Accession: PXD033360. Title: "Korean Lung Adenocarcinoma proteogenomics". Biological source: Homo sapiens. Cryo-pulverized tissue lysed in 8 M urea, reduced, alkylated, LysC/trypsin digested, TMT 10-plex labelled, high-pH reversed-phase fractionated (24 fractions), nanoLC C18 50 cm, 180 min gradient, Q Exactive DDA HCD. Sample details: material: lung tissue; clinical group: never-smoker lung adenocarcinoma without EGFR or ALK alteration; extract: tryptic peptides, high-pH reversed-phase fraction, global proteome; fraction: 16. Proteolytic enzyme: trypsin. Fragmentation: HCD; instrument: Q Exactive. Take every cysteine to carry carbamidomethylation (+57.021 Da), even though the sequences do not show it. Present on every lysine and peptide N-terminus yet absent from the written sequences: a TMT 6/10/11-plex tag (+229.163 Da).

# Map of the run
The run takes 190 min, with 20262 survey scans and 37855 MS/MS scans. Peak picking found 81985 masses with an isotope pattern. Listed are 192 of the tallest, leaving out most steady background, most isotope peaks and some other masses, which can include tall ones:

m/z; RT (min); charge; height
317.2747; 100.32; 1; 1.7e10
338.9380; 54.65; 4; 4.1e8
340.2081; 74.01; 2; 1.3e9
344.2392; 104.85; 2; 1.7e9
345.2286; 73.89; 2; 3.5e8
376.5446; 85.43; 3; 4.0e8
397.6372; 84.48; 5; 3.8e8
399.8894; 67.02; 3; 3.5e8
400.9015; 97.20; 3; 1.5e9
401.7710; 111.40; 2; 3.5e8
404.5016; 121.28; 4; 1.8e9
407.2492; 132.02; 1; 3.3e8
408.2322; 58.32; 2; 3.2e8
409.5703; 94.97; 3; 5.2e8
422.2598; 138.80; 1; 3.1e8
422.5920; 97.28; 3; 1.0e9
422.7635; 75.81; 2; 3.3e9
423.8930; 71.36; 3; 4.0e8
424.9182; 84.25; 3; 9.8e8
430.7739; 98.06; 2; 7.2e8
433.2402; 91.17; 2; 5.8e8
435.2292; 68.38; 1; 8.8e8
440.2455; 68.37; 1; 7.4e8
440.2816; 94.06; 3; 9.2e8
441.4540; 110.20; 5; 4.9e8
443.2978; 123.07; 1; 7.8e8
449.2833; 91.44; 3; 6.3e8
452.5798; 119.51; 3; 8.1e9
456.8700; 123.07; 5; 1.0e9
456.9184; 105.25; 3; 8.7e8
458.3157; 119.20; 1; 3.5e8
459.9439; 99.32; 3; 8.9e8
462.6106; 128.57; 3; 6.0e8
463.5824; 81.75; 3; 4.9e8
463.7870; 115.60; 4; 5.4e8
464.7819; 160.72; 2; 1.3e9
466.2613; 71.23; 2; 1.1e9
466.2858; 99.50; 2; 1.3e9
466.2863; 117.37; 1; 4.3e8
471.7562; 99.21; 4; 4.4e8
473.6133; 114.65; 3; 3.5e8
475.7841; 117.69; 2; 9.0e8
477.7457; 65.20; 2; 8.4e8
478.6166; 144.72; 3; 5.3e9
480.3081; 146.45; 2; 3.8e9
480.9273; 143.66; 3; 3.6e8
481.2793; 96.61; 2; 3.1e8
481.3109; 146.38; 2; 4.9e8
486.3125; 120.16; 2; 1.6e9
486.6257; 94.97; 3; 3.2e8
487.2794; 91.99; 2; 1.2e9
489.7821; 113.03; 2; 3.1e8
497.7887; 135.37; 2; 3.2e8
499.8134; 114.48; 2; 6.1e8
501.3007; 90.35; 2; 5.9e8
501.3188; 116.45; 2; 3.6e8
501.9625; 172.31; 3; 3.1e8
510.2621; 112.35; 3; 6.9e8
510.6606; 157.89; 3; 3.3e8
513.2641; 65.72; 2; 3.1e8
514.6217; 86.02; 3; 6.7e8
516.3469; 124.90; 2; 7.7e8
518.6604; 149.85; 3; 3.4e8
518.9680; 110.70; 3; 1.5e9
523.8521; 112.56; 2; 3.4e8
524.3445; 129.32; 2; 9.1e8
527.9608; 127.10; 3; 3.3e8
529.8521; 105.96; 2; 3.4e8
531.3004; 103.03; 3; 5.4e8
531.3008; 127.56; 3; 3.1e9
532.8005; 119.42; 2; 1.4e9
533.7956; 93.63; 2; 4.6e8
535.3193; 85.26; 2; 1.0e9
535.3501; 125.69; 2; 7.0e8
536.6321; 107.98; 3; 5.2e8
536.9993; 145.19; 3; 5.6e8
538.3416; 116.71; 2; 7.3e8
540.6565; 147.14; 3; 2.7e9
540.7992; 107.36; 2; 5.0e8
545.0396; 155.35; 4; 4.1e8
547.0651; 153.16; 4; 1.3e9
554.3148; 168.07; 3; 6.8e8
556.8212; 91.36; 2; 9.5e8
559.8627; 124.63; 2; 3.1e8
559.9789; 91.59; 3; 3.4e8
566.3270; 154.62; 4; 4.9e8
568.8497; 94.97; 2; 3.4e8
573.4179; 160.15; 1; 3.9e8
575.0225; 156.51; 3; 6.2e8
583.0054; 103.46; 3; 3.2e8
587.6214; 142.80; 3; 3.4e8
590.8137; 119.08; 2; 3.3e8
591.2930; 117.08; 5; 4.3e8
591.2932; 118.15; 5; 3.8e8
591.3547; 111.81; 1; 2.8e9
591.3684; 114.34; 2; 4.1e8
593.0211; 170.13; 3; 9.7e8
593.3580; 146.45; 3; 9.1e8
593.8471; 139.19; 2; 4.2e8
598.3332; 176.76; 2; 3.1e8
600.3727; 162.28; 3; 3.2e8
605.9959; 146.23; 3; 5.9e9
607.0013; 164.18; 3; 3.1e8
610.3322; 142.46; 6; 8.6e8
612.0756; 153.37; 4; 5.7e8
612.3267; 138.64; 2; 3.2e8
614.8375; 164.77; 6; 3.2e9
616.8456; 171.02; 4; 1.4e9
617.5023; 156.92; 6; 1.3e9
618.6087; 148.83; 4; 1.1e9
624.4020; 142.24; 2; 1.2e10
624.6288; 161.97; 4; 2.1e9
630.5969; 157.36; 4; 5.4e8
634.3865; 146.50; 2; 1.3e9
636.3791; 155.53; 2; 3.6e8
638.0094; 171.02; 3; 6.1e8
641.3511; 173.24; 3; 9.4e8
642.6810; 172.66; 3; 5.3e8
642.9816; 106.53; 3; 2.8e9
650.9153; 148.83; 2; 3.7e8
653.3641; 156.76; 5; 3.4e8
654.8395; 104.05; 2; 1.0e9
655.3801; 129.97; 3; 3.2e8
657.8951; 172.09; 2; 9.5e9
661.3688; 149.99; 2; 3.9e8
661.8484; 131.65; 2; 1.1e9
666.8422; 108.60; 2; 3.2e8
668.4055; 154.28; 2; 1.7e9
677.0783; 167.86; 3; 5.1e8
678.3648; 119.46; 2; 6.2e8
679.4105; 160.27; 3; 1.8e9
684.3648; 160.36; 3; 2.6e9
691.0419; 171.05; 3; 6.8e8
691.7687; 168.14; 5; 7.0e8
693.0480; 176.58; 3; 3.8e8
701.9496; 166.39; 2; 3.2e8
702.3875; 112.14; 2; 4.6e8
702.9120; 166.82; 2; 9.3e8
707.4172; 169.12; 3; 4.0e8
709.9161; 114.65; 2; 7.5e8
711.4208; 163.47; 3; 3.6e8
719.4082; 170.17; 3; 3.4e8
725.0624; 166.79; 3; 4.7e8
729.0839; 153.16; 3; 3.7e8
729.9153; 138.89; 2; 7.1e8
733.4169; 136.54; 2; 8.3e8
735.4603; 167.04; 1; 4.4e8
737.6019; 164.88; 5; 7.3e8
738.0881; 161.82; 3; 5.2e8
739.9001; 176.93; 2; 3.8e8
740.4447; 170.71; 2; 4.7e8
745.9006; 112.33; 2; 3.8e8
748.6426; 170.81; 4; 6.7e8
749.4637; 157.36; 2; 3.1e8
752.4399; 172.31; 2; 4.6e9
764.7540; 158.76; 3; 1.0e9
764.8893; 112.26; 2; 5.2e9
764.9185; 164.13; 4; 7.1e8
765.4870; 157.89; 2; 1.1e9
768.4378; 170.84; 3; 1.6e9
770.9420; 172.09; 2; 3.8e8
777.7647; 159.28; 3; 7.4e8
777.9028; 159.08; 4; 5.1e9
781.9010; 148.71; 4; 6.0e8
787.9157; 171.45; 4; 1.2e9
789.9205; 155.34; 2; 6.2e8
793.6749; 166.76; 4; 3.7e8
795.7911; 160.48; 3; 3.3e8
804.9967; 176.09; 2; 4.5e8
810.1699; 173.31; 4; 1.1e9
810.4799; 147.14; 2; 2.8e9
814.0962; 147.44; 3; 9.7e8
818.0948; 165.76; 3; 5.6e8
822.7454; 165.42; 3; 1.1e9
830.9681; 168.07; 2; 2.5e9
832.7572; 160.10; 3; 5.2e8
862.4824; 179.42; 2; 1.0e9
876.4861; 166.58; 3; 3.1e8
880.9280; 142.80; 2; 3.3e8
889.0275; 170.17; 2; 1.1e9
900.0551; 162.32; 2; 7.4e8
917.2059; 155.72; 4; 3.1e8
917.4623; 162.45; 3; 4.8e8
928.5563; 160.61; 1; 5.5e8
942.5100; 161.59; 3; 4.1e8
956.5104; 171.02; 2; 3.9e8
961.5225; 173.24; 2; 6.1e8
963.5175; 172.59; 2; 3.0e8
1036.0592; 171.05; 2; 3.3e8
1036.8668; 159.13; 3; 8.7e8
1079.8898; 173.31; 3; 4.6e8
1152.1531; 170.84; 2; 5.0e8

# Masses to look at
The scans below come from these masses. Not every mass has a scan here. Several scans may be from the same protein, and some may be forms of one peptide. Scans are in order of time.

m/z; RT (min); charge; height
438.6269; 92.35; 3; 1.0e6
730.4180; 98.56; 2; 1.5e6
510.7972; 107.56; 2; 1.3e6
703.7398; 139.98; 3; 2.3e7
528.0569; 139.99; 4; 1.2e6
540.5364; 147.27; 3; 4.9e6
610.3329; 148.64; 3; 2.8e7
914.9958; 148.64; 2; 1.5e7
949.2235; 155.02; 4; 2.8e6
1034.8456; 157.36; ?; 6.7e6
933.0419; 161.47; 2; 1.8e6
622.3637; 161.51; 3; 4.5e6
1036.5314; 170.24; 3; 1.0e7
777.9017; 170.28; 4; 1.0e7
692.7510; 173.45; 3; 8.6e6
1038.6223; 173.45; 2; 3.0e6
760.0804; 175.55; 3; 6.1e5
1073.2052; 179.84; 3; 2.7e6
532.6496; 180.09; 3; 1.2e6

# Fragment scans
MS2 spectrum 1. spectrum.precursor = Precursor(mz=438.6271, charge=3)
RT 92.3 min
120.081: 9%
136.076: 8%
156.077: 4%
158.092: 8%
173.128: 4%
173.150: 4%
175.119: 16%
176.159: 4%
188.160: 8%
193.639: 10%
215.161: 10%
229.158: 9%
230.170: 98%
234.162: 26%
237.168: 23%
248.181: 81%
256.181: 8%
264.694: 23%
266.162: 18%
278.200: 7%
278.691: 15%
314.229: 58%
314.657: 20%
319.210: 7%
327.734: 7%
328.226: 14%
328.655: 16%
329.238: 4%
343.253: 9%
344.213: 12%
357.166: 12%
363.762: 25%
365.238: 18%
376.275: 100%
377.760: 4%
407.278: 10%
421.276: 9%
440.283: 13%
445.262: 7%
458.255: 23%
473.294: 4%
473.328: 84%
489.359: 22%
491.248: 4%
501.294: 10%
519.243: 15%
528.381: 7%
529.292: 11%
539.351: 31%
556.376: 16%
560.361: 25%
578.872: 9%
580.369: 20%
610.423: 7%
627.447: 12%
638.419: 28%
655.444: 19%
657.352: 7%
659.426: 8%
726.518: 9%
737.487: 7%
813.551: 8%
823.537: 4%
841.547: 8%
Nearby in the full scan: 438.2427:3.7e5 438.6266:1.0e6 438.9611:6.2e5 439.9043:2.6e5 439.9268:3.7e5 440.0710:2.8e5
Candidates:
1. RAVVVSPK: very high
Peak identities:
193.64	b1 2+
229.16	b2 2+
230.17	intact tag
237.17	y2 2+
278.69	b3 2+
328.23	b4 2+
376.28	y1
377.76	b5 2+
421.28	b6 2+
440.28	b2-NH3
473.33	y2
528.38	a3
539.35	b3-NH3
556.38	b3
560.36	y3
627.45	a4
638.42	b4-NH3
655.44	b4
659.43	y4
737.49	b5-NH3
813.55	a6
823.54	b6-H2O
841.55	b6

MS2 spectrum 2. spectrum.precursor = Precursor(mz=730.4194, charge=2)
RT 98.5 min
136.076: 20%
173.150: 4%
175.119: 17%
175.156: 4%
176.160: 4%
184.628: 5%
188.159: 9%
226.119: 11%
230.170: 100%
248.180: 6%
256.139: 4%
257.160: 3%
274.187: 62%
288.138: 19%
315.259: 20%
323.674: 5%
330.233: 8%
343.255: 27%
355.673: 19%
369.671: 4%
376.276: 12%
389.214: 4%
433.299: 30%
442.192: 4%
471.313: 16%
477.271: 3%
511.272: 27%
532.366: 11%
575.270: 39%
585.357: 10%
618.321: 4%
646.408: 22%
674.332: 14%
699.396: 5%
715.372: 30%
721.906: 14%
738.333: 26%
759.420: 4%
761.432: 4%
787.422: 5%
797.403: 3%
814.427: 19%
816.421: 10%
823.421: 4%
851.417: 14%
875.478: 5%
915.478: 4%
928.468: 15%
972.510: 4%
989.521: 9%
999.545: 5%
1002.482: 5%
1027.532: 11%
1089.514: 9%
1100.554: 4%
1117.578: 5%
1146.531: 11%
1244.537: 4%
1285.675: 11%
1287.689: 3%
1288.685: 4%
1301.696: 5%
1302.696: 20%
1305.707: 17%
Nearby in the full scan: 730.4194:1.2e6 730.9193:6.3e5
Candidates:
1. IQNNDNVGK: very high
Peak identities:
230.17	intact tag
315.26	a1
343.26	b1
376.28	y1
433.30	y2
471.31	b2
532.37	y3
585.36	b3
646.41	y4
699.40	b4
721.91	parent-NH3 2+
761.43	y5
797.40	b5-NH3
814.43	b5
875.48	y6
928.47	b6
989.52	y7
999.55	a7
1027.53	b7
1100.55	y8-NH3
1117.58	y8

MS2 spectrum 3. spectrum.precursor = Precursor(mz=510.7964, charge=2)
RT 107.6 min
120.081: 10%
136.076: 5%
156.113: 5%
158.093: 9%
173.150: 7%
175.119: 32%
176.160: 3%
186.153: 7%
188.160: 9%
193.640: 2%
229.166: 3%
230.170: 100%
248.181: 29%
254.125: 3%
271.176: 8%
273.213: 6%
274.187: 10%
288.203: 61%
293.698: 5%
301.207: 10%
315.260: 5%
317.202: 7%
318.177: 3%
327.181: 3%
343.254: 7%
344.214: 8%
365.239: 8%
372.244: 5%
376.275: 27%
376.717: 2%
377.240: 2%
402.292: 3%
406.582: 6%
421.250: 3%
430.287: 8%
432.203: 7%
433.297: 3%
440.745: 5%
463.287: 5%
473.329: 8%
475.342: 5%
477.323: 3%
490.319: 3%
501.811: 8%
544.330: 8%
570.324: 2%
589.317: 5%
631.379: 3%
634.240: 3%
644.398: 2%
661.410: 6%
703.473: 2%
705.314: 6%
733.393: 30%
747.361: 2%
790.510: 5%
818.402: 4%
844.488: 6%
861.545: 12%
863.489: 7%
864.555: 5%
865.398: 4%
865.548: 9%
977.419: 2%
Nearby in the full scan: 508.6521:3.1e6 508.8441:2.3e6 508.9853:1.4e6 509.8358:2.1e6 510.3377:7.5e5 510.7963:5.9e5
Candidates:
1. LSSTDLR: high
Peak identities:
158.09	y1-NH3
175.12	y1
230.17	intact tag
271.18	y2-NH3
288.20	y2
315.26	a1
343.25	b1
402.29	a2
430.29	b2
733.39	b5

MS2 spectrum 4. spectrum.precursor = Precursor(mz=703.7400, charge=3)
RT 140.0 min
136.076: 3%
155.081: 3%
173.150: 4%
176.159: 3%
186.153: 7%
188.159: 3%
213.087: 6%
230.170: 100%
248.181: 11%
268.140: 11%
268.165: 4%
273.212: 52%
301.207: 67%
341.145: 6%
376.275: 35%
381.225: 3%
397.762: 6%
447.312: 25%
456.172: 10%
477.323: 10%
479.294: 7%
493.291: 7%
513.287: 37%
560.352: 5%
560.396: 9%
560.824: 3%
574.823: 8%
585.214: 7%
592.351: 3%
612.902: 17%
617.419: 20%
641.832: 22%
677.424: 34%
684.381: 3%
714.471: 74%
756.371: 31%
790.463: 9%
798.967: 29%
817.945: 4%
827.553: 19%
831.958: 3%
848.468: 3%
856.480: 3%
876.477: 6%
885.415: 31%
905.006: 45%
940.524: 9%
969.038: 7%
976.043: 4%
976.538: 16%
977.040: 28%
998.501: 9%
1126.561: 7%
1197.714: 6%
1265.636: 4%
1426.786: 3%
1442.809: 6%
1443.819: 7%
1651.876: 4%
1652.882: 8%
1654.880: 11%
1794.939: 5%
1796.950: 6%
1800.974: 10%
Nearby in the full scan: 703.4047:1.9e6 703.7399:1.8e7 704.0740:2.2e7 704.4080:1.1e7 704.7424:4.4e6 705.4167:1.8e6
Candidates:
1. APDQDEIQRLPGLAK: very high
Peak identities:
155.08	internal PG
213.09	internal PD
230.17	intact tag
268.17	internal LPG
273.21	a1
301.21	b1
341.15	internal PDQ
376.28	y1
447.31	y2
456.17	internal PDQD
513.29	b3
560.40	y3
585.21	internal PDQDE
612.90	y9 2+
617.42	y4
641.83	b9 2+
677.42	y10 2+
714.47	y5
756.37	b5
798.97	y12 2+
827.55	y6
831.96	b13 2+
856.48	y13 2+
885.42	b6
905.01	y14 2+
998.50	b7
1126.56	b8
1265.64	b9-NH3

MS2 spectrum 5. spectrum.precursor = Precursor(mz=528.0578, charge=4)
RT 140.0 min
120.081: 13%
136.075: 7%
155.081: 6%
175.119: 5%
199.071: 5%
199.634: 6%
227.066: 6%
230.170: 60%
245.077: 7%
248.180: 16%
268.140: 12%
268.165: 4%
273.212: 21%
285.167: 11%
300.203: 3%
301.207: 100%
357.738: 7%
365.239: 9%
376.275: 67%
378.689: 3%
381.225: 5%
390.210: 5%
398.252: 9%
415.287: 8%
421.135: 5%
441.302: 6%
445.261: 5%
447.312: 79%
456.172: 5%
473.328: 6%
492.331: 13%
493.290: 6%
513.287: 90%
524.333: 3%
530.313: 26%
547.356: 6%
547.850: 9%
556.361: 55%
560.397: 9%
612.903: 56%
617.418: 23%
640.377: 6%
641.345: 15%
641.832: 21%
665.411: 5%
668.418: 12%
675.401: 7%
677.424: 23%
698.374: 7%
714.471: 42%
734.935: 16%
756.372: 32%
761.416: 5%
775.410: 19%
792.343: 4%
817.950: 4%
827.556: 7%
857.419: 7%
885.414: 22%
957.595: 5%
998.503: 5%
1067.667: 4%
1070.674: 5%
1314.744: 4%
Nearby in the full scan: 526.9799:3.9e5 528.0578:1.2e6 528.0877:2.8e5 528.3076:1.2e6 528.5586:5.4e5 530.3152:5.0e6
The same neutral mass as scan 4, in a different charge state and at about the same time. Shared peaks include scan 4's y1, y2, y3, y4, y5, y6, y9 2+ and y10 2+.
Candidates:
1. APDQDEIQRLPGLAK: very high
Peak identities:
155.08	internal PG
227.07	internal DE-H2O
230.17	intact tag
245.08	internal DE
268.17	internal LPG
273.21	a1
285.17	internal QR
301.21	b1
357.74	y5 2+
376.28	y1
398.25	internal IQR
447.31	y2
456.17	internal PDQD
492.33	y7 2+
513.29	b3
547.85	y8-NH3 2+
556.36	y8 2+
560.40	y3
612.90	y9 2+
617.42	y4
641.35	b4
641.83	b9 2+
668.42	y10-H2O 2+
677.42	y10 2+
698.37	b10 2+
714.47	y5
734.94	y11 2+
756.37	b5
775.41	b12 2+
827.56	y6
857.42	a6
885.41	b6
998.50	b7

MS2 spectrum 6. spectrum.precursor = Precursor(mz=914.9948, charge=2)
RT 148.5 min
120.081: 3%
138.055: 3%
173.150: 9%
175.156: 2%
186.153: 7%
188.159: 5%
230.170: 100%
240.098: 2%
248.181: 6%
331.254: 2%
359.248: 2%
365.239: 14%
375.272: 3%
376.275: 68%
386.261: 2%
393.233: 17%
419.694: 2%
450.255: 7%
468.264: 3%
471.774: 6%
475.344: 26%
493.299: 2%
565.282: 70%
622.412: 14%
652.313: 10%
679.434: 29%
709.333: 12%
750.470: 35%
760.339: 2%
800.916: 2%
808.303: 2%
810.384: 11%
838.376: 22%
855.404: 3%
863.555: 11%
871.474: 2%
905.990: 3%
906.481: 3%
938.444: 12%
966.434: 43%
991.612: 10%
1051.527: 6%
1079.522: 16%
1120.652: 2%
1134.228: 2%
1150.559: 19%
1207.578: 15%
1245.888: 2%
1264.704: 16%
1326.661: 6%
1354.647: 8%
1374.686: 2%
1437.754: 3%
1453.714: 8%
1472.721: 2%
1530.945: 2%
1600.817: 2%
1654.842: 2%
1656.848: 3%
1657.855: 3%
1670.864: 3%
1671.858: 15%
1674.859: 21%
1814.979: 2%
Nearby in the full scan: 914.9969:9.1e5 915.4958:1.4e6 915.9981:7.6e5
Candidates:
1. YGDSGEQIAGFVK: very high
Peak identities:
120.08	imm F
230.17	intact tag
359.25	y1-NH3
365.24	a1
376.28	y1
393.23	b1
450.26	b2
475.34	y2
565.28	b3
622.41	y3
652.31	b4
679.43	y4
709.33	b5
750.47	y5
810.38	a6
838.38	b6
863.56	y6
905.99	parent-H2O 2+
906.48	parent-NH3 2+
938.44	a7
966.43	b7
991.61	y7
1051.53	a8
1079.52	b8
1120.65	y8
1150.56	b9
1207.58	b10
1264.70	y10
1354.65	b11
1453.71	b12

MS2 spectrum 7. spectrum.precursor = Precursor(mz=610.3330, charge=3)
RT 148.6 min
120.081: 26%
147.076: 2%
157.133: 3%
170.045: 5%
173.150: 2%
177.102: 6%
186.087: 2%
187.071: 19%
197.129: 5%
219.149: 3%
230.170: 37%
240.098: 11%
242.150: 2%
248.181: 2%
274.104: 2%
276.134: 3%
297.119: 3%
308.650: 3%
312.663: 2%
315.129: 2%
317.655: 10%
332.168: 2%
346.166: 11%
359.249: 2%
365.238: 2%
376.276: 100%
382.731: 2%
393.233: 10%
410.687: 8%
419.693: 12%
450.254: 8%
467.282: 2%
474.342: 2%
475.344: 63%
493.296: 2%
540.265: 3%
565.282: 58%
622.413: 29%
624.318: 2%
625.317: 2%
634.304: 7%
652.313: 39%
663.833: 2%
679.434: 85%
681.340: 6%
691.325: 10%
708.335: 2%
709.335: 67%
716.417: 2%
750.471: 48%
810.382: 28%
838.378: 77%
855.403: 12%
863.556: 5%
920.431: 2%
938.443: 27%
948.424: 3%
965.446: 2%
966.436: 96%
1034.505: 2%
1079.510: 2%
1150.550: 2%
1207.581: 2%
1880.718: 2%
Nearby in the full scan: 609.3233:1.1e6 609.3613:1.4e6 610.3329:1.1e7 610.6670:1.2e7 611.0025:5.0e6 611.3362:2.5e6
Same neutral mass as scan 6, at another charge and at about the same time. Shared peaks include scan 6's b9, b10, y1, y2, y3, y4, y5 and y6.
Candidates:
1. YGDSGEQIAGFVK: very high
Peak identities:
120.08	imm F
187.07	internal GE
230.17	intact tag
242.15	internal QI
274.10	internal SGE
276.13	internal AGF
297.12	internal GEQ-H2O
315.13	internal GEQ
359.25	y1-NH3
365.24	a1
376.28	y1
393.23	b1
450.25	b2
475.34	y2
565.28	b3
622.41	y3
624.32	a4
634.30	b4-H2O
652.31	b4
679.43	y4
681.34	a5
691.33	b5-H2O
709.34	b5
750.47	y5
810.38	a6
838.38	b6
863.56	y6
938.44	a7
948.42	b7-H2O
966.44	b7
1150.55	b9
1207.58	b10

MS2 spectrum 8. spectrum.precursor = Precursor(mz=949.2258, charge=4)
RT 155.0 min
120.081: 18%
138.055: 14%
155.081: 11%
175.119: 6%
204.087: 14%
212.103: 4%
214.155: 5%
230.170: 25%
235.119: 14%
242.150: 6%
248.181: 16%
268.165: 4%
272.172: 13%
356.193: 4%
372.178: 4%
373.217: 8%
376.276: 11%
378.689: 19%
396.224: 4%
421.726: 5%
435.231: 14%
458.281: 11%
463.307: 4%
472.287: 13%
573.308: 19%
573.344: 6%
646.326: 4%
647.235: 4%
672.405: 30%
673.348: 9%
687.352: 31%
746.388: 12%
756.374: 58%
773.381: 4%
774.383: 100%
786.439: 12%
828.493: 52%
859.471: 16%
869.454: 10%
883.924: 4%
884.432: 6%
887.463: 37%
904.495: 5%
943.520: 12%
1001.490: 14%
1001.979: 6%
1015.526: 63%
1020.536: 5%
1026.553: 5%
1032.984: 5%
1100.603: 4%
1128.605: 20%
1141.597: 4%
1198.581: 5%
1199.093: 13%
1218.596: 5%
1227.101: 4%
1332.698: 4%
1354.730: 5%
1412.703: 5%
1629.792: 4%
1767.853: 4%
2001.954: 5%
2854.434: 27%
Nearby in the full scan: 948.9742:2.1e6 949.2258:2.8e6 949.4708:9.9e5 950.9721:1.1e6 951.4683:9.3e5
Candidates:
1. LDDNSIQLFGPGIQPHHCDLTNM(+15.99)DGVVTVTPR picked at isotope +2: moderate
2. LDDNSIQLFGP(+15.99)GIQPHHCDLTNMDGVVTVTPR picked at isotope +2: very low
3. LDDNSIQLFGPGIQP(+15.99)HHCDLTNMDGVVTVTPR picked at isotope +2: very low
Peak identities (top candidate):
120.08	imm F
155.08	internal GP
175.12	y1
212.10	internal GPG
214.16	internal IQ-CO
230.17	intact tag
235.12	internal PH
242.15	internal IQ
268.17	internal PGI
272.17	y2
356.19	y3-NH3
372.18	internal PHH
373.22	y3
396.22	internal PGIQ
458.28	b2
472.29	y4
573.31	b3
647.24	internal PHHCD
672.41	y6
687.35	b4
746.39	a5
756.37	b5-H2O
774.38	b5
828.49	y8
859.47	a6
869.45	b6-H2O
887.46	b6
943.52	y9
1015.53	b7
1026.55	y10-CH4SO
1032.98	y18 2+
1128.61	b8
1332.70	b10
1354.73	y13-CH4SO
1629.79	y15-CH4SO

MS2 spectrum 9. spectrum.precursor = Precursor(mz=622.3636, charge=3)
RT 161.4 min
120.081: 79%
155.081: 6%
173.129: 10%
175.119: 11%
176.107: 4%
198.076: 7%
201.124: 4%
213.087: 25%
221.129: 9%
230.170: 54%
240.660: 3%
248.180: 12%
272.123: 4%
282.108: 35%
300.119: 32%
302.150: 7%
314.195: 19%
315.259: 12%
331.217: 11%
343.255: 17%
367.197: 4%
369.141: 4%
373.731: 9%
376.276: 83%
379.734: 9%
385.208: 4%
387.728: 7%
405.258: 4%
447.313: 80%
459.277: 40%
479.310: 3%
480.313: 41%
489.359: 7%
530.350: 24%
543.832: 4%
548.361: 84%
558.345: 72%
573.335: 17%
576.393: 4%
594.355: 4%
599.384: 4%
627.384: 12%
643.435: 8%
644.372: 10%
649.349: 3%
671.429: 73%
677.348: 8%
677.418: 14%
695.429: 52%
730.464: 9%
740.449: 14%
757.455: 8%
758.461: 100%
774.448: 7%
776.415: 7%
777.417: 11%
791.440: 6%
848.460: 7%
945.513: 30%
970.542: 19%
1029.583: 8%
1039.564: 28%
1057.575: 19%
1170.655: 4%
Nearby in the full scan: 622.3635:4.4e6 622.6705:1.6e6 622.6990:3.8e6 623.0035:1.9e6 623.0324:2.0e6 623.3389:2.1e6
Candidates:
1. TQVLSPDSLFTAK: very high
Peak identities:
120.08	imm F
173.13	internal LS-CO
201.12	internal LS
213.09	internal PD
230.17	intact tag
282.11	internal SPD-H2O
300.12	internal SPD
331.22	b1
376.28	y1
447.31	y2
459.28	b2
530.35	a3
548.36	y3
558.35	b3
643.44	a4
671.43	b4
677.42	y4-H2O
695.43	y4
730.46	a5
740.45	b5-H2O
758.46	b5
970.54	b7
1029.58	a8
1039.56	b8-H2O
1057.58	b8
1170.66	b9

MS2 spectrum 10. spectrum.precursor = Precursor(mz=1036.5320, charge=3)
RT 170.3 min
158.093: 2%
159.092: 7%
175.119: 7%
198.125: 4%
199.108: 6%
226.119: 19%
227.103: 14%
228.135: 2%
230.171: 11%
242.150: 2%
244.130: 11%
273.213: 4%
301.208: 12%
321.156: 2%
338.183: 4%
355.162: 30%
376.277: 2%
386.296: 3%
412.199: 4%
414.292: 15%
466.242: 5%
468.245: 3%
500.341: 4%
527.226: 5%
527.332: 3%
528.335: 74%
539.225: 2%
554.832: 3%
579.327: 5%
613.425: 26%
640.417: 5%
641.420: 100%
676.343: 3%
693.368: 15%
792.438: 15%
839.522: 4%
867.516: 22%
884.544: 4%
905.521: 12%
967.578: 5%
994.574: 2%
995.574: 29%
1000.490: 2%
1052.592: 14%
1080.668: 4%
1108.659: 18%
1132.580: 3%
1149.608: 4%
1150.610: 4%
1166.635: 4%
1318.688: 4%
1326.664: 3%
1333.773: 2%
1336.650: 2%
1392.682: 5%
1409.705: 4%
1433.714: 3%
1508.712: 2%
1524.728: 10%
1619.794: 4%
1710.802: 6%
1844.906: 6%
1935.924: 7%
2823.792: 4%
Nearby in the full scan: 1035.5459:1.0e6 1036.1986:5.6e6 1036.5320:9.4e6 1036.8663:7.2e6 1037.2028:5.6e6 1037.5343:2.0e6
Candidates:
1. ALNIPEQLPQWDM(+15.99)CNFLVNLQYR: high
Peak identities:
158.09	y1-NH3
159.09	imm W
175.12	y1
198.13	internal PQ-CO
199.11	internal PE-CO
226.12	internal PQ
227.10	internal PE
228.14	internal LN
230.17	intact tag
242.15	internal QL
273.21	a1
301.21	b1
321.16	y2-NH3
338.18	y2
355.16	internal PEQ
386.30	a2
412.20	internal PQW
414.29	b2
466.24	y3
468.25	internal IPEQ
500.34	a3
527.23	internal PQWD
528.34	b3
579.33	y4
613.43	a4
641.42	b4
676.34	y5-NH3
693.37	y5
792.44	y6
839.52	a6
867.52	b6
905.52	y7
967.58	a7
995.57	b7
1052.59	y8
1080.67	a8
1108.66	b8
1149.61	y9-NH3
1150.61	y9-NH3 isotope
1166.64	y9
1326.66	y10
1333.77	b10
1409.71	y11-CH4SO
1524.73	y12-CH4SO
1710.80	y13-CH4SO
1935.92	y15-CH4SO

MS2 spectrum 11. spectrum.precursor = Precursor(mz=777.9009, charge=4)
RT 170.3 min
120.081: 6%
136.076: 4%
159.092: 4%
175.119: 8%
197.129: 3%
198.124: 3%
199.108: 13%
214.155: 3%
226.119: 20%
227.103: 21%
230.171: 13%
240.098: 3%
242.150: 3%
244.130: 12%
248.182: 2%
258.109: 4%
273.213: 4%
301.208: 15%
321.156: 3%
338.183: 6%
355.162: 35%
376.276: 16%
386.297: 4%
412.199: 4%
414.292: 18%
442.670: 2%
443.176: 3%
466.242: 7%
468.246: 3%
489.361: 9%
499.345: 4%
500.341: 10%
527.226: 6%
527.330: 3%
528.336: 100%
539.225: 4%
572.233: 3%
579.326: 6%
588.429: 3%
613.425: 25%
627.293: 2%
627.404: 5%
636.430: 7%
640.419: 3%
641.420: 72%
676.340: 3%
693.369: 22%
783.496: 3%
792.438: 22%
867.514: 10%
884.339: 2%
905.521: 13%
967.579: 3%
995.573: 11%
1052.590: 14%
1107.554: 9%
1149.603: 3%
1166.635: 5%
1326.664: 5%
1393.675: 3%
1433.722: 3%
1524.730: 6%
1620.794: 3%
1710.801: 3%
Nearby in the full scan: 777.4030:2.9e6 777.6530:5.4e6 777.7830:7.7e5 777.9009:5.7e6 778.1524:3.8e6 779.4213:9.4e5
Candidates:
1. ALNIPEQLPQWDM(+15.99)CNFLVNLQYR picked at isotope +1: moderate
2. ALNIPEQLP(+15.99)QWDMCNFLVNLQYR picked at isotope +1: very low
3. ALNIPEQLPQW(+15.99)DMCNFLVNLQYR picked at isotope +1: very low
Peak identities (top candidate):
120.08	imm F
136.08	imm Y
159.09	imm W
175.12	y1
198.12	internal PQ-CO
199.11	internal PE-CO
214.16	internal QL-CO
226.12	internal PQ
227.10	internal PE
230.17	intact tag
240.10	internal EQ-H2O
242.15	internal QL
258.11	internal EQ
273.21	a1
301.21	b1
321.16	y2-NH3
338.18	y2
355.16	internal PEQ
386.30	a2
412.20	internal PQW
414.29	b2
466.24	y3
468.25	internal IPEQ
500.34	a3
527.23	internal PQWD
528.34	b3
579.33	y4
613.43	a4
641.42	b4
676.34	y5-NH3
693.37	y5
792.44	y6
867.51	b6
905.52	y7
967.58	a7
995.57	b7
1052.59	y8
1149.60	y9-NH3
1166.64	y9
1326.66	y10
1524.73	y12-CH4SO
1710.80	y13-CH4SO

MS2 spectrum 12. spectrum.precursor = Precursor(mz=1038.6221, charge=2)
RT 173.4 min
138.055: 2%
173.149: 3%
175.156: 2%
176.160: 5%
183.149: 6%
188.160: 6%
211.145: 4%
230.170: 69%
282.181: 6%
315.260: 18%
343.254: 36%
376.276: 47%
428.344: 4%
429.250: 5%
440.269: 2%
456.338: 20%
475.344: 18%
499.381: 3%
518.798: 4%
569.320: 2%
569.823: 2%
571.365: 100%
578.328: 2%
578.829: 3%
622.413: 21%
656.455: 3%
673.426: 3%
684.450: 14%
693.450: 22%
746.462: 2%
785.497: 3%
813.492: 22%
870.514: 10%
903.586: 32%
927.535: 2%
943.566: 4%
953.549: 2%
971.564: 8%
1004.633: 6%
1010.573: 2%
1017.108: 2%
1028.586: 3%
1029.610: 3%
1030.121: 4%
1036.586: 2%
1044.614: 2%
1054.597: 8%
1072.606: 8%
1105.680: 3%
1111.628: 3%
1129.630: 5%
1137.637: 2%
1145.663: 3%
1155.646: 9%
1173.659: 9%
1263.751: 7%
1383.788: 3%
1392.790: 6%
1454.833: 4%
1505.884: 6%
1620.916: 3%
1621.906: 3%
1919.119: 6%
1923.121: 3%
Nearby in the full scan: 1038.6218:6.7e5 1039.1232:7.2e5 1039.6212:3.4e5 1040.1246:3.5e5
Candidates:
1. LLDIEGTTTPIAFVK: very high
Peak identities:
183.15	internal PI-CO
211.15	internal PI
230.17	intact tag
282.18	internal PIA
315.26	a1
343.25	b1
376.28	y1
428.34	a2
429.25	internal PIAF
456.34	b2
475.34	y2
571.37	b3
622.41	y3
656.46	a4
684.45	b4
693.45	y4
785.50	a5
813.49	b5
870.51	b6
903.59	y6
943.57	a7
953.55	b7-H2O
971.56	b7
1004.63	y7
1029.61	parent-H2O 2+
1044.61	a8
1054.60	b8-H2O
1072.61	b8
1105.68	y8
1145.66	a9
1155.65	b9-H2O
1173.66	b9
1263.75	y10
1383.79	b11
1392.79	y11
1454.83	b12
1505.88	y12
1620.92	y13
1621.91	y13 isotope

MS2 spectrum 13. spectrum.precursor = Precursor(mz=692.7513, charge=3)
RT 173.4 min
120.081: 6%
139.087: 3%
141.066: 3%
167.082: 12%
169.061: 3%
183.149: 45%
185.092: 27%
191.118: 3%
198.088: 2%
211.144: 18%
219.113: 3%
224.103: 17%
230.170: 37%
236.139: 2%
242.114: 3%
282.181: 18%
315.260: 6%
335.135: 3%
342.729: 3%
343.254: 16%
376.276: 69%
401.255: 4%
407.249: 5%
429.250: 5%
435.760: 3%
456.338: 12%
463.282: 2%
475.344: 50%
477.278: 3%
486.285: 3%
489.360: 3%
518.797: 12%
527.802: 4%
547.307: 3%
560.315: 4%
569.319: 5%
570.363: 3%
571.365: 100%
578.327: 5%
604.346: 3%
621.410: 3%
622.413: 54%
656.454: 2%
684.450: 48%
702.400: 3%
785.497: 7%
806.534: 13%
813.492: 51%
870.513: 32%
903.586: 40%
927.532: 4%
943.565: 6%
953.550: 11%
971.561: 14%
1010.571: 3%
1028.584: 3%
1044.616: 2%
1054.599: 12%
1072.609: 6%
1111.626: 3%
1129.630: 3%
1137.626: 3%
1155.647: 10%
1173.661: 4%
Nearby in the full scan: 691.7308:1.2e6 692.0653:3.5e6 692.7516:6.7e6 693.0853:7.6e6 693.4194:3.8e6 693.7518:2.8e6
The same neutral mass as scan 12, at another charge and at about the same time. Recurring here: that scan's b6, b7, b8, b9, y1, y2, y3 and y6.
Candidates:
1. LLDIEGTTTPIAFVK: very high
Peak identities:
120.08	imm F
183.15	internal PI-CO
191.12	internal AF-CO
211.14	internal PI
219.11	internal AF
230.17	intact tag
282.18	internal PIA
315.26	a1
343.25	b1
376.28	y1
429.25	internal PIAF
456.34	b2
475.34	y2
571.37	b3
622.41	y3
656.45	a4
684.45	b4
785.50	a5
806.53	y5
813.49	b5
870.51	b6
903.59	y6
943.57	a7
953.55	b7-H2O
971.56	b7
1044.62	a8
1054.60	b8-H2O
1072.61	b8
1155.65	b9-H2O
1173.66	b9

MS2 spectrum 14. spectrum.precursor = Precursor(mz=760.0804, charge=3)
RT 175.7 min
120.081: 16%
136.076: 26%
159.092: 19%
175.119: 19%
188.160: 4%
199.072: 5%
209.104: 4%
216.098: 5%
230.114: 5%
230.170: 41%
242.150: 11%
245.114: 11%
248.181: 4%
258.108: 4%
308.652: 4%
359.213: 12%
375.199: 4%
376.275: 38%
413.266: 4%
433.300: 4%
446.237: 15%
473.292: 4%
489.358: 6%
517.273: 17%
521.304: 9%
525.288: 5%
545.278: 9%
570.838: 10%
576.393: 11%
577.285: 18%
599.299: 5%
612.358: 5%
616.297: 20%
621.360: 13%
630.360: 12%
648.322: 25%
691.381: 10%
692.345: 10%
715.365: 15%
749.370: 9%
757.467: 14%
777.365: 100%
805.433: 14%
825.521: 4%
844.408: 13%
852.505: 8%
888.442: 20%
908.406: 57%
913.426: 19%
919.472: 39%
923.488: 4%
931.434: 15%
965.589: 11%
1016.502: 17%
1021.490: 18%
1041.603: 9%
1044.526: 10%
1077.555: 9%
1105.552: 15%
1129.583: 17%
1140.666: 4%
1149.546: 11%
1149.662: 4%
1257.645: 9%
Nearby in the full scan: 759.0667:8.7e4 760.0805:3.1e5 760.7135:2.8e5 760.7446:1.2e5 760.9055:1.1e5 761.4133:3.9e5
Candidates:
1. ADEFLNWHALFESIK: very high
Peak identities:
120.08	imm F
159.09	imm W
230.17	intact tag
376.28	y1
489.36	y2
545.28	b3
576.39	y3
648.32	b9-H2O 2+
692.35	b4
805.43	b5
852.51	y5
919.47	b6
923.49	y13-NH3 2+
965.59	y6
1077.56	a7
1105.55	b7

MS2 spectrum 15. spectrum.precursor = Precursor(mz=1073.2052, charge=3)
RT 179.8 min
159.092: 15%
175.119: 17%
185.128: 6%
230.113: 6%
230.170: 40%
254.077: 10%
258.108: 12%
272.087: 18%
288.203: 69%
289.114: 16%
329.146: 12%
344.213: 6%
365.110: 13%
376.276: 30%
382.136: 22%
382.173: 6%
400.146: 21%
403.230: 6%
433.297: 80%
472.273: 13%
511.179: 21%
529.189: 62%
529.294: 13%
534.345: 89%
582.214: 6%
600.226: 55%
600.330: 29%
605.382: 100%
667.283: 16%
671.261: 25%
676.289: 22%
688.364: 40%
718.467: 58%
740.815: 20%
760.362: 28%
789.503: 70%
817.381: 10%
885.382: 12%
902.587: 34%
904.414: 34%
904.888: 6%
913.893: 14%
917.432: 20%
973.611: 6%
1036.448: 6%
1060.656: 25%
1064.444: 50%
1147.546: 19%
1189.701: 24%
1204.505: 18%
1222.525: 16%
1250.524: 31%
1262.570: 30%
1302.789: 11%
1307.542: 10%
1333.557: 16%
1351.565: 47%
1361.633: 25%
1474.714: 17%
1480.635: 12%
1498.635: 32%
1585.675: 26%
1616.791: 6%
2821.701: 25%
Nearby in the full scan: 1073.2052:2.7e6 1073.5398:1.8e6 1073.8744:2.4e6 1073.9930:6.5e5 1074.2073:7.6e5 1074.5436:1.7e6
Candidates:
1. NQGACGSCWTFSTTGALESAIAIATGK: very high
Peak identities:
159.09	imm W
185.13	internal AL
230.11	internal TGA
230.17	intact tag
344.21	b1
376.28	y1
433.30	y2
472.27	b2
529.29	b3
534.35	y3
600.33	b4
605.38	y4
718.47	y5
760.36	b5
789.50	y6
817.38	b6
902.59	y7
904.41	b7
1036.45	a8
1060.66	y9
1064.44	b8
1189.70	y10
1222.53	a9
1250.52	b9
1302.79	y11
1333.56	b10-H2O
1351.57	b10
1480.64	b11-H2O
1498.64	b11
1585.68	b12

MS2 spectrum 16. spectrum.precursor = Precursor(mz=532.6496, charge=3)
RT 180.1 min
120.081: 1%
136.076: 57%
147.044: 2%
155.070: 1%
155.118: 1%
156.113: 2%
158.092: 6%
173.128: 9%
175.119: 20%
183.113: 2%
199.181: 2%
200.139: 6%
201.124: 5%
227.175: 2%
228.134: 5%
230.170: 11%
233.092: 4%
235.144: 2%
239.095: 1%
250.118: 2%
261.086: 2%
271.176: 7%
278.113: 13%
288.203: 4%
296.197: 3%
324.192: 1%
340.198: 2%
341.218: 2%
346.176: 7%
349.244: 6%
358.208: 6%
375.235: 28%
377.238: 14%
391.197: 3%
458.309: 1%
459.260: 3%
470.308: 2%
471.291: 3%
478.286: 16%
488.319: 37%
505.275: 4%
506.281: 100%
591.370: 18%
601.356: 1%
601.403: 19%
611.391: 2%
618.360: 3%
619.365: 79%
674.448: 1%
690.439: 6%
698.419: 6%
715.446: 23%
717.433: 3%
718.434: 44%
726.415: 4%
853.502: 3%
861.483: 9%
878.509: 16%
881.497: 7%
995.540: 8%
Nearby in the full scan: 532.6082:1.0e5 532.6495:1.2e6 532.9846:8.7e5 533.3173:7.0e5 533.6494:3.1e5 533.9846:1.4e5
Candidates:
1. FEIVYNLLSLR: very high
Peak identities:
120.08	imm F
136.08	imm Y
158.09	y1-NH3
173.13	internal LS-CO
175.12	y1
183.11	internal LS-H2O
199.18	internal LL-CO
200.14	internal NL-CO
201.12	internal LS
227.18	internal LL
228.13	internal NL
230.17	intact tag
250.12	internal YN-CO
271.18	y2-NH3
278.11	internal YN
288.20	y2
341.22	internal NLL
349.24	a1
358.21	y3-NH3
375.24	y3
377.24	b1
391.20	internal YNL
470.31	y4-H2O
471.29	y4-NH3
478.29	a2
488.32	y4
506.28	b2
591.37	a3
601.36	b3-H2O
601.40	y5
619.37	b3
690.44	a4
698.42	y6-NH3
715.45	y6
718.43	b4
853.50	a5
861.48	y7-NH3
878.51	y7
881.50	b5
995.54	b6

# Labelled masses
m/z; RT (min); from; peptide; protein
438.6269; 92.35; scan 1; RAVVVSPK; CCNK
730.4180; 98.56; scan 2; IQNNDNVGK; SRSF4
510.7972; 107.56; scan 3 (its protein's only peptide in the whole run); LSSTDLR; SH2D3C (rests on one peptide)
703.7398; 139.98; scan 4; APDQDEIQRLPGLAK; CTSA
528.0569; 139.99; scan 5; APDQDEIQRLPGLAK; CTSA
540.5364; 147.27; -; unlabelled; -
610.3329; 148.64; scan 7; YGDSGEQIAGFVK; CTSA
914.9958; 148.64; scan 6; YGDSGEQIAGFVK; CTSA
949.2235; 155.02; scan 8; LDDNSIQLFGPGIQPHHCDLTNM(+15.99)DGVVTVTPR picked at isotope +2 (site uncertain); AFDN
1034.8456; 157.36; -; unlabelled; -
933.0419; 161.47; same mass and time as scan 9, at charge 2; TQVLSPDSLFTAK; AFDN
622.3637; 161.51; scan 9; TQVLSPDSLFTAK; AFDN
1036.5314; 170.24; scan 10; ALNIPEQLPQWDM(+15.99)CNFLVNLQYR; CTSA
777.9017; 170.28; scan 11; ALNIPEQLPQWDM(+15.99)CNFLVNLQYR picked at isotope +1 (site uncertain); CTSA
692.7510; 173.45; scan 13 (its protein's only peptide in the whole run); LLDIEGTTTPIAFVK; ENOPH1 (rests on one peptide)
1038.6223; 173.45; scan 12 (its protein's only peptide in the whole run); LLDIEGTTTPIAFVK; ENOPH1 (rests on one peptide)
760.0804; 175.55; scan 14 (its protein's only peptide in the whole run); ADEFLNWHALFESIK; KRTDAP (or a close relative) (rests on one peptide)
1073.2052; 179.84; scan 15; NQGACGSCWTFSTTGALESAIAIATGK; CTSH
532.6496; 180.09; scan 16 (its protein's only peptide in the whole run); FEIVYNLLSLR; NDUFS3 (rests on one peptide)

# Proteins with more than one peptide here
- Scans 4, 5, 6, 7, 10 and 11: 3 peptides of Lysosomal protective protein (CTSA, P10619). These scans cover residues 29-43, 349-371 and 430-442 of its 480 residues.
- Scans 8 and 9: 2 peptides of Afadin (AFDN, P55196). These scans cover residues 433-464 and 1717-1729 of its 1824 residues.